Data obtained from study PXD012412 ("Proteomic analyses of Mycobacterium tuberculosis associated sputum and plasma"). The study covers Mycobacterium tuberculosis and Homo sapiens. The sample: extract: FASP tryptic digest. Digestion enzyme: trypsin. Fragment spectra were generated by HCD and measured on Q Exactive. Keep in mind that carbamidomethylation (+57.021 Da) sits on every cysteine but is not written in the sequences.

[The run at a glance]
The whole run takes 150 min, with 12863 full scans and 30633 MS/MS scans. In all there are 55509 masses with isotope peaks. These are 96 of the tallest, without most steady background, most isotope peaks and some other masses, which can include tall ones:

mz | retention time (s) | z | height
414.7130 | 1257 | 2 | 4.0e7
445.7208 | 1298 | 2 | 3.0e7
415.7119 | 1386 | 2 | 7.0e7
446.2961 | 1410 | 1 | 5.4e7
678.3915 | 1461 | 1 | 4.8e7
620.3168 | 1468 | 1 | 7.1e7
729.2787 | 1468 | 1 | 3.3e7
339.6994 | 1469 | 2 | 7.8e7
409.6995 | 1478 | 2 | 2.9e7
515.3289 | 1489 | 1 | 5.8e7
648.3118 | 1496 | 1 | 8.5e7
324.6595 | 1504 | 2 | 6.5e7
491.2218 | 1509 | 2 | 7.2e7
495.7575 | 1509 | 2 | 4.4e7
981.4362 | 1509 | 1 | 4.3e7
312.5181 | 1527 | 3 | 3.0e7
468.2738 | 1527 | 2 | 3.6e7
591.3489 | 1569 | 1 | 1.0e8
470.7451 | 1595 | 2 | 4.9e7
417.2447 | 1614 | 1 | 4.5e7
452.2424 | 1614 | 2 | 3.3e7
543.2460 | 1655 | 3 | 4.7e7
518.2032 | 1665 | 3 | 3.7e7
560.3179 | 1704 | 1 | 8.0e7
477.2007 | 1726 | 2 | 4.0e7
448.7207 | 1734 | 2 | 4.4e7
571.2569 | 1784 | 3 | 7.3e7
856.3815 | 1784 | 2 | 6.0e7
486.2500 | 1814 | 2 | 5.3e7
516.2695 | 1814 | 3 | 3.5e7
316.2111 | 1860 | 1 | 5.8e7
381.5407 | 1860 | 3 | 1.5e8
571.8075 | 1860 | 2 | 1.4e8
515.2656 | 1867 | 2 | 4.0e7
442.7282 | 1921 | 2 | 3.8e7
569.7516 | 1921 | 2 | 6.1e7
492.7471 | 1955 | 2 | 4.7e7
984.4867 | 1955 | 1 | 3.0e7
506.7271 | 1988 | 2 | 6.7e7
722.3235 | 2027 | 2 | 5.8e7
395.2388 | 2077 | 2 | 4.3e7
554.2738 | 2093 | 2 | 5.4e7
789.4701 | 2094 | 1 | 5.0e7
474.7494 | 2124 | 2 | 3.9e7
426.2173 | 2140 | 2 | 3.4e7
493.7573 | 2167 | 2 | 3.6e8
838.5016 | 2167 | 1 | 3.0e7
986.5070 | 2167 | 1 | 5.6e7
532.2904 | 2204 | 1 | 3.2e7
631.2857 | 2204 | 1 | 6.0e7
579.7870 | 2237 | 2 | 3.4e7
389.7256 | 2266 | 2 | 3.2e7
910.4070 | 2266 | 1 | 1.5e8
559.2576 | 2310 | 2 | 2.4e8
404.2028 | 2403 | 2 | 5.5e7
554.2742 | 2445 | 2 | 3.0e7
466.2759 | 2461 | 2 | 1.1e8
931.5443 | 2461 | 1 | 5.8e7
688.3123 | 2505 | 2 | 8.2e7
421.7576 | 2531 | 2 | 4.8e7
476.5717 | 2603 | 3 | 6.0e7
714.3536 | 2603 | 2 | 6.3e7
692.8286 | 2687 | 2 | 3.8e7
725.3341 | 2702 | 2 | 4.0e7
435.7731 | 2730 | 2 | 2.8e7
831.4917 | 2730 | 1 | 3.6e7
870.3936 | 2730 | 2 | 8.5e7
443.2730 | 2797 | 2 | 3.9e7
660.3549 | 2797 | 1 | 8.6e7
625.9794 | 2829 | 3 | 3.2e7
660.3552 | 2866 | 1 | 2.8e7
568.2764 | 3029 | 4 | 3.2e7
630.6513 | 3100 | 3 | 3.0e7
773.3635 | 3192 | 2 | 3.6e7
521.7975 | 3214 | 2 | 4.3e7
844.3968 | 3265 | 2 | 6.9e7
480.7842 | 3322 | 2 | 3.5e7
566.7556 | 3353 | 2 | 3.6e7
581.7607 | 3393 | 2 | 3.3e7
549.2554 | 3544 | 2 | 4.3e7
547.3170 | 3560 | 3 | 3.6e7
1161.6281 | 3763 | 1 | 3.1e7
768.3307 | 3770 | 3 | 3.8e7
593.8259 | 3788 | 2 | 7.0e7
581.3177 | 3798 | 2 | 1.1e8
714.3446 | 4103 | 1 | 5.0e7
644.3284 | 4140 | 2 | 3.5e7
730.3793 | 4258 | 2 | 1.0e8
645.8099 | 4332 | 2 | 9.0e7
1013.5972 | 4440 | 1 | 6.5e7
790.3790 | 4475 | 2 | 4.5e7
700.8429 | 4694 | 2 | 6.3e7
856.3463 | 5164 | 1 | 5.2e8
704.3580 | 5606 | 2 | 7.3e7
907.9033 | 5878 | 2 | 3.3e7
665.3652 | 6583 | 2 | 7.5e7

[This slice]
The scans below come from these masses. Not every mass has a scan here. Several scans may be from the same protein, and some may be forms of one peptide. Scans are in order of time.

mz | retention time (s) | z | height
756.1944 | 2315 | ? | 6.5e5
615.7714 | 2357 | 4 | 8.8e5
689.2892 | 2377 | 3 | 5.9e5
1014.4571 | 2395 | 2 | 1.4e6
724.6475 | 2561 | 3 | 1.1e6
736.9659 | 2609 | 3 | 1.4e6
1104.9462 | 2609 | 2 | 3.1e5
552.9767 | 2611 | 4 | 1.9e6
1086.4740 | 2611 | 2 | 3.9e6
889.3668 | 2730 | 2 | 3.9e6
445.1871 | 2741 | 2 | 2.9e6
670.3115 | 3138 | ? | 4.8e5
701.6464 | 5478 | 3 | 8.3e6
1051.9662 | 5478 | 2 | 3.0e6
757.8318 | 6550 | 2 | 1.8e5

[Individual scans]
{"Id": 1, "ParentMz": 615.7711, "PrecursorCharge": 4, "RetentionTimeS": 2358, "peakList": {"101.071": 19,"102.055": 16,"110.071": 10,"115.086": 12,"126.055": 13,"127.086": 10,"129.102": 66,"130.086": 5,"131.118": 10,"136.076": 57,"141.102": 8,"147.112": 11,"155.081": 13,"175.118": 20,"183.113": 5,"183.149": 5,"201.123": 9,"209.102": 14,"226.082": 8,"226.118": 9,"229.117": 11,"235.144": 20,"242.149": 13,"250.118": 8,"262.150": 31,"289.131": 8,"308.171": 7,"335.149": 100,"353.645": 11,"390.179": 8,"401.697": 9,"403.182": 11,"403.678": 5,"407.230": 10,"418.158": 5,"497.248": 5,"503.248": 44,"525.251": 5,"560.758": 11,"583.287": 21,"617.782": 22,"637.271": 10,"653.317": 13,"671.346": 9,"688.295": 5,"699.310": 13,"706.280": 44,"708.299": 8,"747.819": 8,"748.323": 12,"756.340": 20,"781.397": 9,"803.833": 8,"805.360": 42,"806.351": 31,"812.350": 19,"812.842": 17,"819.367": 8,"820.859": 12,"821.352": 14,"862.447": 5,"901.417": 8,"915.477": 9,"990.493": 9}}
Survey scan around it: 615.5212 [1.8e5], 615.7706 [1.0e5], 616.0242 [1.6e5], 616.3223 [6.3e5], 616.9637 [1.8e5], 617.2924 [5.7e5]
Leading candidate: CKTGSGDIENYNDATQVRDCR at M+1 (confidence 99%)
Matched peaks: y2 335.149 | Imm-Y 136.076 | y8^2 503.248 | b7 706.280 | y10^2 617.782 | y1 175.118 | y12^2 756.340 | y13-NH3^2 812.350 | Imm-Q 101.071 | Imm-E 102.055 | y11^2 699.310 | y13^2 820.859 | y12-NH3^2 isotope 748.323 | y9^2 560.758 | b7^2 353.645 | y12-NH3^2 747.819 | b8 819.367 | b3 390.179 | b2 289.131

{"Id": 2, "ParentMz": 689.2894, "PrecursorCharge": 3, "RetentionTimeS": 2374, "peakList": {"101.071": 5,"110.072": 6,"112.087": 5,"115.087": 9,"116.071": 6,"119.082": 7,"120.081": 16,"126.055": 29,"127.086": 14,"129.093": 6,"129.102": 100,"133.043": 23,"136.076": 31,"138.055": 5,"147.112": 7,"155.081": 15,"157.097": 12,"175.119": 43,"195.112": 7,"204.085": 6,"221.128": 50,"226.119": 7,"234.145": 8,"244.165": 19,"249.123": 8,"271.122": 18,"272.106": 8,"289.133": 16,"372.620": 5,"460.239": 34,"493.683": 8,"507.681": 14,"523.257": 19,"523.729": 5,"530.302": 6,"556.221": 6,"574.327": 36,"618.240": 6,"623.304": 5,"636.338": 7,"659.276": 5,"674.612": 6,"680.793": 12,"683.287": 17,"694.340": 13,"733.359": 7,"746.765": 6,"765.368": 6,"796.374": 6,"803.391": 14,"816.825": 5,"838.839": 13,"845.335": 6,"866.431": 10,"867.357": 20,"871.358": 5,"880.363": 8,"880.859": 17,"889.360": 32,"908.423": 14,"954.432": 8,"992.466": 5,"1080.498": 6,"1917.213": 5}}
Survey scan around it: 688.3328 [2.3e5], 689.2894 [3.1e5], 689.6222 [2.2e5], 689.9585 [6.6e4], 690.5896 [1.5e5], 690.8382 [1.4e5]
Leading candidate: CKTGSGDIENYNDATQVR + a calcium ion in place of two protons (+37.947 Da) (site open) (confidence 40%)
Matched peaks: y1 175.119 | y5 574.327 | y16^2 889.360 | Imm-Y 136.076 | a1 133.043 | b2-H2O 271.122 | prec-H2O^3 683.287 | y16-NH3^2 880.859 | b2 289.133 | y7 803.391 | y15^2 838.839 | y11^2 680.793 | y16-H2O^2 880.363 | b2-NH3 272.106 | b9^2 493.683 | b13^2 746.765 | y9 1080.498 | Imm-R-NH3 112.087 | Imm-Q 101.071

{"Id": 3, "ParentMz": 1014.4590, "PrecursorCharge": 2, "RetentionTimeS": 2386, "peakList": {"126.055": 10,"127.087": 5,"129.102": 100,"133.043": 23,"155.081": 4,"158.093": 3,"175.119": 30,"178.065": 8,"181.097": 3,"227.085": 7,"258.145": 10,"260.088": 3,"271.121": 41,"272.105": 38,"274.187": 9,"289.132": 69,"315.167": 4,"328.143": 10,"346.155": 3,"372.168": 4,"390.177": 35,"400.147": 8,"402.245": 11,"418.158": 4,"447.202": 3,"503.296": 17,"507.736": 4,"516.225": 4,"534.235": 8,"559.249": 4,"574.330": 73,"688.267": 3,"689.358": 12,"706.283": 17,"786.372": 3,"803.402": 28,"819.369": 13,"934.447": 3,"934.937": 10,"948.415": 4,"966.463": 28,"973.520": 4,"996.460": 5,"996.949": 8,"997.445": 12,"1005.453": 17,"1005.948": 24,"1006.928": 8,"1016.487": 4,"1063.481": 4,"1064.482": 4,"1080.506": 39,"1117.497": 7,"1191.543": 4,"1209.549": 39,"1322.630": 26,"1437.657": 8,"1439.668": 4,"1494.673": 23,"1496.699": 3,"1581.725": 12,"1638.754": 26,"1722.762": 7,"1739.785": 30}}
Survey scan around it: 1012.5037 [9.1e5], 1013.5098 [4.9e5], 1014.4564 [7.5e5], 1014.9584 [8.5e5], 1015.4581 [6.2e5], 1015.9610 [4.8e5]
Leading candidate: CKTGSGDIENYNDATQVR (confidence 99%)
Matched peaks: y5 574.330 | b2 289.132 | b2-H2O 271.121 | y9 1080.506 | y10 1209.549 | b2-NH3 272.105 | b3 390.177 | y1 175.119 | y16 1739.785 | y8 966.463 | y7 803.402 | y11 1322.630 | prec-NH3^2 1005.948 | a1 133.043 | y13 1494.673 | prec-H2O^2 1005.453 | y4 503.296 | b7 706.283 | b8 819.369 | y6 689.358 | y14 1581.725 | y3 402.245 | y2 274.187 | b5 534.235 | y12 1437.657 | y16-NH3 1722.762 | y9-NH3 isotope 1064.482 | b3-H2O 372.168 | b5-H2O 516.225 | b9 948.415 | y9-NH3 1063.481 | y10-H2O 1191.543 | y7-NH3 786.372 | internal SGD 260.088 | y17^2 934.447 | b4 447.202 | b7-H2O 688.267 | y1-NH3 158.093

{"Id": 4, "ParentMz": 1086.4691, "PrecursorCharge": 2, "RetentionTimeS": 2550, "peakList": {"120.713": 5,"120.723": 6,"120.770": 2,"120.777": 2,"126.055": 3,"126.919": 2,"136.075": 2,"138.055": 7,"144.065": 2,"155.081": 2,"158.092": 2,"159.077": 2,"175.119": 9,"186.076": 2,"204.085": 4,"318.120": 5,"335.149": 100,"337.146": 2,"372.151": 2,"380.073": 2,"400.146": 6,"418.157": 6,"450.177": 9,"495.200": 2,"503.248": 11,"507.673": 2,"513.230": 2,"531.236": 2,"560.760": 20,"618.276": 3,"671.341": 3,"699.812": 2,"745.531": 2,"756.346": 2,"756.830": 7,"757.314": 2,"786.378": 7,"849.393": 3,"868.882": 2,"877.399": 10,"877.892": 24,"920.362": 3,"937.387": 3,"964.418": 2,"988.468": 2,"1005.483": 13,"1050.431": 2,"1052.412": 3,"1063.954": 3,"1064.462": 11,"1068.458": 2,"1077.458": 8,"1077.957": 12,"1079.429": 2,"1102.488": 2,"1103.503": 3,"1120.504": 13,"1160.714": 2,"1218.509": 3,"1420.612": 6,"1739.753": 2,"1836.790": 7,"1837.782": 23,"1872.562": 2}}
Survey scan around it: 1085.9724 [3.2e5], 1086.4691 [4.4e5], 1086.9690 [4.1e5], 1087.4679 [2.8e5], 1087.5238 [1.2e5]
Leading candidate: TGSGDIENYN(deam)DATQVRDCR (confidence 99%)
Matched peaks: y2 335.149 | y14^2 877.892 | b17 1837.782 | y9^2 560.760 | y9 1120.504 | y8 1005.483 | prec-NH3^2 1077.957 | a6 503.248 | y3 450.177 | y1 175.119 | prec-H2O^2 1077.458 | y12^2 756.830 | b5-H2O 400.146 | b5 418.157 | y2-NH3 318.120 | y10^2 618.276 | y9-NH3 1103.503 | b9 937.387 | b10 1052.412 | b9-NH3 920.362 | y10-NH3 1218.509 | b6 531.236 | Imm-Y 136.075 | y8-NH3 988.468 | y11^2 699.812 | y14-H2O^2 868.882 | y9-H2O 1102.488 | y1-NH3 158.092 | b2 159.077 | b6-H2O 513.230

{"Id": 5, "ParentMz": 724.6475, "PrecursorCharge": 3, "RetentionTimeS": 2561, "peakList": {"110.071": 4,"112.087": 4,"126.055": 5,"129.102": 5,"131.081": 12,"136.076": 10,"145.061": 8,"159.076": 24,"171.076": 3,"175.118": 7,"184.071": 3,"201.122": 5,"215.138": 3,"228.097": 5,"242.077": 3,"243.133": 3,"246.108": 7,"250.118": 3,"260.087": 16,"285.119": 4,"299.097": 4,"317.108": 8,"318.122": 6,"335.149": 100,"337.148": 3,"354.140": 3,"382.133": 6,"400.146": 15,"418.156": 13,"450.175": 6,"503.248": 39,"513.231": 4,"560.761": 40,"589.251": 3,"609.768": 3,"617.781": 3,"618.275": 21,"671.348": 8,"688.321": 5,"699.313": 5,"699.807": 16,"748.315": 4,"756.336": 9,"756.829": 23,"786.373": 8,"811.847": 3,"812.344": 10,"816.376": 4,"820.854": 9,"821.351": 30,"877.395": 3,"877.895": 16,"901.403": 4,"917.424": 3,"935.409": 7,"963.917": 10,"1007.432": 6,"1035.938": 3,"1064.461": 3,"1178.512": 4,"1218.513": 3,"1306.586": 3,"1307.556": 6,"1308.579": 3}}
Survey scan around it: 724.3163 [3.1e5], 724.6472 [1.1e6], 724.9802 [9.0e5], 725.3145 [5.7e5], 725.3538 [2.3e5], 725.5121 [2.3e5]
Same neutral mass as scan 4, at another charge and at about the same time. Recurring here: that scan's y1, y2, y3, y9^2, y10^2, y11^2, y12^2 and y14^2.
Leading candidate: TGSGDIENYN(deam)DATQVRDCR (confidence 98%)
Matched peaks: y2 335.149 | y9^2 560.761 | y8^2 503.248 | y13^2 821.351 | b2 159.076 | y12^2 756.829 | y10^2 618.275 | internal SGD 260.087 | y11^2 699.807 | y14^2 877.895 | b5-H2O 400.146 | b5 418.156 | a2 131.081 | Imm-Y 136.076 | y13-H2O^2 812.344 | y16^2 963.917 | internal GS 145.061 | internal GSGD 317.108 | y1 175.118 | y15^2 935.409 | b3 246.108 | y2-NH3 318.122 | y17^2 1007.432 | y3 450.175 | b3-H2O 228.097 | y5-NH3 688.321 | b6-H2O 513.231 | b4-H2O 285.119 | y6-NH3 816.376 | y12-NH3^2 748.315 | Imm-R-NH3 112.087 | y7-NH3 917.424 | y4-NH3 589.251 | internal SGD-H2O 242.077 | y10-NH3^2 609.768 | y18^2 1035.938 | y10-NH3 1218.513 | internal IE-CO 215.138 | internal IE 243.133

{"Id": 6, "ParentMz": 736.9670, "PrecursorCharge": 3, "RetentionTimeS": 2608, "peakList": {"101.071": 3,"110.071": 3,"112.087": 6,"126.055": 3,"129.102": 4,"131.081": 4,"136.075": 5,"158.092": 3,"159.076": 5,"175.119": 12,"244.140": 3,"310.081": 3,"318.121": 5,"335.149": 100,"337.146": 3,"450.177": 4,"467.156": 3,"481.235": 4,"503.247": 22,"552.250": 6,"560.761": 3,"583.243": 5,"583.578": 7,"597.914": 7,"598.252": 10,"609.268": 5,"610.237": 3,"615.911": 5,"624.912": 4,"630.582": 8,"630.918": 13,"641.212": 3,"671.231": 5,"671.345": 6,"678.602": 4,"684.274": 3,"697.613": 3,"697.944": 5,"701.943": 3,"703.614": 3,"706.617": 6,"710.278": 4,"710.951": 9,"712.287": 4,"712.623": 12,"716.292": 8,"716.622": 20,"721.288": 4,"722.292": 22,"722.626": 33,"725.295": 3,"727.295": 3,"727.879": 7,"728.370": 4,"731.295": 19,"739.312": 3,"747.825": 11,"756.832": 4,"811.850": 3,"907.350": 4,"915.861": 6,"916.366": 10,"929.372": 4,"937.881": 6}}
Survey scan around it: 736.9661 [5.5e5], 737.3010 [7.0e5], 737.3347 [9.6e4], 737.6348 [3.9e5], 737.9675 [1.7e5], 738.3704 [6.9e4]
Leading candidate: TGSGDIENYNDATQVRDCR with a calcium ion in place of two protons (+37.947 Da); the site is not settled (confidence 40%)
Matched peaks: y2 335.149 | y8^2 503.247 | prec-NH3^3 731.295 | y1 175.119 | y12-NH3^2 747.825 | y9-NH3^2 552.250 | Imm-R-NH3 112.087 | b17^2 937.881 | y10-NH3^2 609.268 | y2-NH3 318.121 | Imm-Y 136.075 | b2 159.076 | y3 450.177 | a2 131.081 | y13-H2O^2 811.850 | Imm-Q 101.071 | y1-NH3 158.092 | y17^3 684.274 | y9^2 560.761

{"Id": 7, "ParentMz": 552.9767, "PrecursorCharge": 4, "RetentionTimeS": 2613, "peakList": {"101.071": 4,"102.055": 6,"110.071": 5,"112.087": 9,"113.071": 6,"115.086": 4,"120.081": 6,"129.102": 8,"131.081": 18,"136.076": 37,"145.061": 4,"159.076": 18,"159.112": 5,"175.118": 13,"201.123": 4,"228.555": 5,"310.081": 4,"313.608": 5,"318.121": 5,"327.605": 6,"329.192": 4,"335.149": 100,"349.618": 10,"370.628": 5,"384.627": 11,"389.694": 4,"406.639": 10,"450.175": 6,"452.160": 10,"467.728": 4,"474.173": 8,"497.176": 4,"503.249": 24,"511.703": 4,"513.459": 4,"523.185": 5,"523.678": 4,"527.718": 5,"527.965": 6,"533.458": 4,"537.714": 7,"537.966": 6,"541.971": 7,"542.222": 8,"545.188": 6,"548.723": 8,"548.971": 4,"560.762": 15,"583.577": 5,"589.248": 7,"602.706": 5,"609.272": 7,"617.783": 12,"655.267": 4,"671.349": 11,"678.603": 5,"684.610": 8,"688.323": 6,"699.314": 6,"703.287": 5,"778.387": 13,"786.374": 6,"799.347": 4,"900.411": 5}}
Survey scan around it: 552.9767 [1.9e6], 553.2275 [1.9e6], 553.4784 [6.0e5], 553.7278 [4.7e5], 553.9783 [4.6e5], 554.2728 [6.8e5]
Compared with scan 4, this peptide measures about 36.95 Da heavier. The peaks in common include that scan's b2, y1, y2, y3 and y9^2.
Leading candidate: TGSGDIENYNDATQVRDCR with a calcium ion in place of two protons (+37.947 Da); the site is not settled (confidence 90%)
Matched peaks: y2 335.149 | Imm-Y 136.076 | y8^2 503.249 | b2 159.076 | a2 131.081 | y9^2 560.762 | y1 175.118 | y10^2 617.783 | Imm-R-NH3 112.087 | prec-NH3^4 548.723 | y4-NH3 589.248 | y10-NH3^2 609.272 | y18^4 isotope 527.965 | y5-NH3 688.323 | y11^2 699.314 | y3 450.175 | Imm-E 102.055 | y2-NH3 318.121 | y18^4 527.718 | y18^3 703.287 | y17^4 513.459 | Imm-Q 101.071 | internal GS 145.061 | prec-NH3^4 isotope 548.971 | y16^3 655.267 | y7^2 467.728

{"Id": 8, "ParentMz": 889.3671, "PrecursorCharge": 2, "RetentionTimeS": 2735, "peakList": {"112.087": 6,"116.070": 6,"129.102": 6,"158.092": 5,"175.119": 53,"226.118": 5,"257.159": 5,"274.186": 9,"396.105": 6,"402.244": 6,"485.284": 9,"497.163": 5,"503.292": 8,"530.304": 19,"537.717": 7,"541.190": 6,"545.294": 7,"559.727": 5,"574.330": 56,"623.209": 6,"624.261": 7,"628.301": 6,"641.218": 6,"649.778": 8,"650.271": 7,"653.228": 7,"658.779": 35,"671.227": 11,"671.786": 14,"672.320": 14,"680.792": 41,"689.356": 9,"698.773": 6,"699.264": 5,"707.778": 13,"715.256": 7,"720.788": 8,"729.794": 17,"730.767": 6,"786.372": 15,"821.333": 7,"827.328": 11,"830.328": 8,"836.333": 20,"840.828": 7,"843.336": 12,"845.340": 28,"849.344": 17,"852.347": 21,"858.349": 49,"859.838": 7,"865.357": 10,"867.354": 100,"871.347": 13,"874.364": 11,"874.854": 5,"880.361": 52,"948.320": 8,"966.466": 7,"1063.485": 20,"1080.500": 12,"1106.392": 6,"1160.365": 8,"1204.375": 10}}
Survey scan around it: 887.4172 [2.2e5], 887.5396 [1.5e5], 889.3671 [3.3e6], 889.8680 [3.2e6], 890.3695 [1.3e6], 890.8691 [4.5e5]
Leading candidate: unassigned

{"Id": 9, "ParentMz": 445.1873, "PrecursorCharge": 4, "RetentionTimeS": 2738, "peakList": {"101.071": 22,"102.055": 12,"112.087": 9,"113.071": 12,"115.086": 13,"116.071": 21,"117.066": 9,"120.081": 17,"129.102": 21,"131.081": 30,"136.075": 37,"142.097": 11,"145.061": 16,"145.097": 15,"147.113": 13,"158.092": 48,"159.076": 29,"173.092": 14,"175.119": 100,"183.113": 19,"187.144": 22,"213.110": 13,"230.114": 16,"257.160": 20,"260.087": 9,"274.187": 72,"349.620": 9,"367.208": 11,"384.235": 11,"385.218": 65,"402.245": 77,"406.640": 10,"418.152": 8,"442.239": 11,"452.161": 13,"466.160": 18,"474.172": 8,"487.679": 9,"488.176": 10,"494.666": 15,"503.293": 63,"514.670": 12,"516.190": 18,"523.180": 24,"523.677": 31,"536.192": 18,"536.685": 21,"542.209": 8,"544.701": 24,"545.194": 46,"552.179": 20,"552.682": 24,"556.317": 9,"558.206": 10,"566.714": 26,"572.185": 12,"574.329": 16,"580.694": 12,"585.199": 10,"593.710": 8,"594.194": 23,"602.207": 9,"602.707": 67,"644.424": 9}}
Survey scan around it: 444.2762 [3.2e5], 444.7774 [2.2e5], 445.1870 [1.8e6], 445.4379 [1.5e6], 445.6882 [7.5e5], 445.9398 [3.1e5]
Leading candidate: TGSGDIENYNDATQVR, carrying a calcium ion in place of two protons (+37.947 Da) at an undetermined site (confidence 40%)
Matched peaks: y1 175.119 | y3 402.245 | y2 274.187 | y3-NH3 385.218 | y4 503.293 | y1-NH3 158.092 | Imm-Y 136.075 | a2 131.081 | b2 159.076 | Imm-Q 101.071 | y2-NH3 257.160 | internal GS 145.061 | internal TQ 230.114 | y5 574.329 | internal AT-CO 145.097 | internal AT 173.092 | Imm-E 102.055 | y3-H2O 384.235 | internal GS-CO 117.066 | Imm-R-NH3 112.087 | y5-H2O 556.317

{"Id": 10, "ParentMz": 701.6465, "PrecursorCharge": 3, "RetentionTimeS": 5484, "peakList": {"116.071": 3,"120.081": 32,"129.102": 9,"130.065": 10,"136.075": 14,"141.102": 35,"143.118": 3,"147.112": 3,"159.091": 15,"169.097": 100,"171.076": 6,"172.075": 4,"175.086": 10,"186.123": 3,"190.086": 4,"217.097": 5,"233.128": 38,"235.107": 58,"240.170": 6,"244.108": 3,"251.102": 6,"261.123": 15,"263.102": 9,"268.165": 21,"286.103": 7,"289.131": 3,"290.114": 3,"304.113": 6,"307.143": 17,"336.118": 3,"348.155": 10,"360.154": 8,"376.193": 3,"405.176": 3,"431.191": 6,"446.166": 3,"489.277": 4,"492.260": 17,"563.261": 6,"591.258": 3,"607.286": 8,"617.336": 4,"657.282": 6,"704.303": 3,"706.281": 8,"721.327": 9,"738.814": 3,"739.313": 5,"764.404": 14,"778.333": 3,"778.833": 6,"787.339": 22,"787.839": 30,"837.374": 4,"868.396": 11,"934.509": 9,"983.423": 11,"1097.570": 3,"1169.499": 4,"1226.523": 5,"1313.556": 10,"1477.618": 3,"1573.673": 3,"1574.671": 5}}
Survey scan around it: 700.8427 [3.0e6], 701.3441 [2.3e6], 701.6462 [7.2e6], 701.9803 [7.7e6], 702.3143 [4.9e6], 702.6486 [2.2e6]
Leading candidate: DFPAVPYSGWDFNDGKCK (confidence 99%)
Matched peaks: internal PA 169.097 | a2 235.107 | internal PY-CO 233.128 | internal PA-CO 141.102 | Imm-F 120.081 | y13^2 isotope 787.839 | y13^2 787.339 | internal PAV 268.165 | y2 307.143 | y4 492.260 | Imm-W 159.091 | internal PY 261.123 | Imm-Y 136.075 | y8 983.423 | y7 868.396 | y11 1313.556 | internal PYS 348.155 | y1-H2O 129.102 | b2 263.102 | y6 721.327 | y5 607.286 | internal PYSGWD 706.281 | b3 360.154 | internal YS 251.102 | y13-NH3^2 778.833 | b4 431.191 | y11^2 657.282 | y10 1226.523 | y13 isotope 1574.671 | y12^2 isotope 739.313 | y9 1169.499 | internal GK 186.123 | y13 1573.673 | internal SGWD 446.166 | internal PYSG 405.176 | y12^2 738.814 | y13-H2O^2 778.333 | internal PYSGW 591.258 | y1 147.112 | y2-NH3 290.114 | y2-H2O 289.131 | y6-NH3 704.303 | internal GW 244.108

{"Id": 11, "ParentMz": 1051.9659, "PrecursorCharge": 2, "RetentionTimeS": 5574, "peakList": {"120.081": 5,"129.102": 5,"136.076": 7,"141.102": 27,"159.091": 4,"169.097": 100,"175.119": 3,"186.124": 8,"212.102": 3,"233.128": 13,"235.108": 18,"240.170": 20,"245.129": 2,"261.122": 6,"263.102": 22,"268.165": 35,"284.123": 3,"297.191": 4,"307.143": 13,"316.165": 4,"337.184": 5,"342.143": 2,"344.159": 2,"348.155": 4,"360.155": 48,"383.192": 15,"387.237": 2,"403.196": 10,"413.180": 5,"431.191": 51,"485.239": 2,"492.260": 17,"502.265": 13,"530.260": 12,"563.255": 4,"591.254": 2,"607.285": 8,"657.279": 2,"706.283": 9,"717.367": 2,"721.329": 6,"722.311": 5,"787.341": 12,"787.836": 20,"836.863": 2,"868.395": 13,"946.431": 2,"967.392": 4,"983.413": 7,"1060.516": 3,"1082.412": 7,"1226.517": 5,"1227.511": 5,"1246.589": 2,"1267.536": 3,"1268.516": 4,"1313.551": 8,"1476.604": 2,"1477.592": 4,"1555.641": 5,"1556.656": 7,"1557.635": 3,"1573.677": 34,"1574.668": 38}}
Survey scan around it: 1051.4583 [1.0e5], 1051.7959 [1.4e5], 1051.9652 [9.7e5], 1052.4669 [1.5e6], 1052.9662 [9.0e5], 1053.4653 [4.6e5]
The same neutral mass as scan 10, at another charge. Shared peaks include scan 10's y6, y7, y8, y10, y11, y11^2, y13 and y13^2.
Leading candidate: DFPAVPYSGWDFNDGKCK (confidence 99%)
Matched peaks: internal PA 169.097 | b4 431.191 | b3 360.155 | y13 isotope 1574.668 | internal PAV 268.165 | y13 1573.677 | internal PA-CO 141.102 | b2 263.102 | y13^2 isotope 787.836 | a2 235.108 | y4 492.260 | y7 868.395 | y2 307.143 | internal PY-CO 233.128 | a5 502.265 | b5 530.260 | y13^2 787.341 | a4 403.196 | internal PYSGWD 706.283 | internal GK 186.124 | y11 1313.551 | y5 607.285 | y13-NH3 1556.656 | y8 983.413 | Imm-Y 136.076 | internal PY 261.122 | y6 721.329 | y10 isotope 1227.511 | y10 1226.517 | Imm-F 120.081 | y13-H2O 1555.641 | y1-H2O 129.102 | b4-H2O 413.180 | internal FPA 316.165 | internal PYS 348.155 | Imm-W 159.091 | y11^2 657.279 | y14^2 836.863 | internal FP 245.129 | b3-H2O 342.143 | y12 1476.604 | internal PYSGW 591.254

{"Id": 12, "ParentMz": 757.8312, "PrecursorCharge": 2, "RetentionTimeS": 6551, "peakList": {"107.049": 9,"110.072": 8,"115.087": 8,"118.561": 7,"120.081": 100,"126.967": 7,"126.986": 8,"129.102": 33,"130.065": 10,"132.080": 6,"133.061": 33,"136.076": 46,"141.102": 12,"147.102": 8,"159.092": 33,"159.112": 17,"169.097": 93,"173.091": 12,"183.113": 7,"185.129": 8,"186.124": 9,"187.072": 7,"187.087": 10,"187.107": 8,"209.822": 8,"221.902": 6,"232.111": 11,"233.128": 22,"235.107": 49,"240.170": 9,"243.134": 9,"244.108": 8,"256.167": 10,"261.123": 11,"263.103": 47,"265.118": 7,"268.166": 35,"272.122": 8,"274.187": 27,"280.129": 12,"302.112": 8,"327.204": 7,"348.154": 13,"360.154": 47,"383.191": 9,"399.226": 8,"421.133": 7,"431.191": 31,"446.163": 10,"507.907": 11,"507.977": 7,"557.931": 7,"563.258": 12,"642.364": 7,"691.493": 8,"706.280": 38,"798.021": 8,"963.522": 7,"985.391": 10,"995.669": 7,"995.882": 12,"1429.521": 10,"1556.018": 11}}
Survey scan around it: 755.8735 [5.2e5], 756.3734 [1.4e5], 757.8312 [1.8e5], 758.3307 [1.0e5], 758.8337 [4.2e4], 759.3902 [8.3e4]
Relative to scan 11, this peptide measures about 588.27 Da lighter. Shared peaks include scan 11's b2, b3 and b4. Shifted by that mass: scan 11's y6 to 133.061 (y1 here), y7 to 280.129 (y2 here), y13 to 985.391 (y8 here).
Leading candidate: DFPAVPYSGWDFN (confidence 99%)
Matched peaks: Imm-F 120.081 | a2 235.107 | b3 360.154 | b2 263.103 | Imm-Y 136.076 | internal PYSGWD 706.280 | internal PAV 268.166 | y1 133.061 | Imm-W 159.092 | b4 431.191 | internal PYS 348.154 | y2 280.129 | internal SGWD 446.163 | y8 985.391

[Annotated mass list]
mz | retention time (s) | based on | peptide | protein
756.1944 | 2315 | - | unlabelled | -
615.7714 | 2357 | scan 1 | CKTGSGDIENYNDATQVRDCR at M+1 | AMY1A (or a close relative)
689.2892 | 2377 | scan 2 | CKTGSGDIENYNDATQVR with a calcium ion in place of two protons (+37.947 Da) (unlocalised) (only a guess) | AMY1A (or a close relative), if the peptide is right
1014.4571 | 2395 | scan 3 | CKTGSGDIENYNDATQVR | AMY1A (or a close relative)
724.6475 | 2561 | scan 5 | TGSGDIENYN(deam)DATQVRDCR | AMY1A (or a close relative)
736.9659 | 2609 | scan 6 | TGSGDIENYNDATQVRDCR + a calcium ion in place of two protons (+37.947 Da) (site open) (only a guess) | AMY1A (or a close relative), if the peptide is right
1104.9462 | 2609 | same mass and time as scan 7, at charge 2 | TGSGDIENYNDATQVRDCR and a calcium ion in place of two protons (+37.947 Da), position not fixed by the fragments | AMY1A (or a close relative)
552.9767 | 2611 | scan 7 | TGSGDIENYNDATQVRDCR with a calcium ion in place of two protons (+37.947 Da) (unlocalised) | AMY1A (or a close relative)
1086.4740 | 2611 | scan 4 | TGSGDIENYN(deam)DATQVRDCR | AMY1A (or a close relative)
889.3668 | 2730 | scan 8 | unlabelled | -
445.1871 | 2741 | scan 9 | TGSGDIENYNDATQVR + a calcium ion in place of two protons (+37.947 Da) (site open) (only a guess) | AMY1A (or a close relative), if the peptide is right
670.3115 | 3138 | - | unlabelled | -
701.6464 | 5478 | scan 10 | DFPAVPYSGWDFNDGKCK | AMY1A (or a close relative)
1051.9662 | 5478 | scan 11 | DFPAVPYSGWDFNDGKCK | AMY1A (or a close relative)
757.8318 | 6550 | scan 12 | DFPAVPYSGWDFN | AMY1A (or a close relative)

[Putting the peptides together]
- Scans 1, 3, 4, 5, 7, 10, 11 and 12: 5 peptides of Alpha-amylase 1A (AMY1A, P0DUB6). These scans cover residues 140-176 of its 511 residues. Each could also come from a close relative. Scans 2, 6 and 9 may belong here too.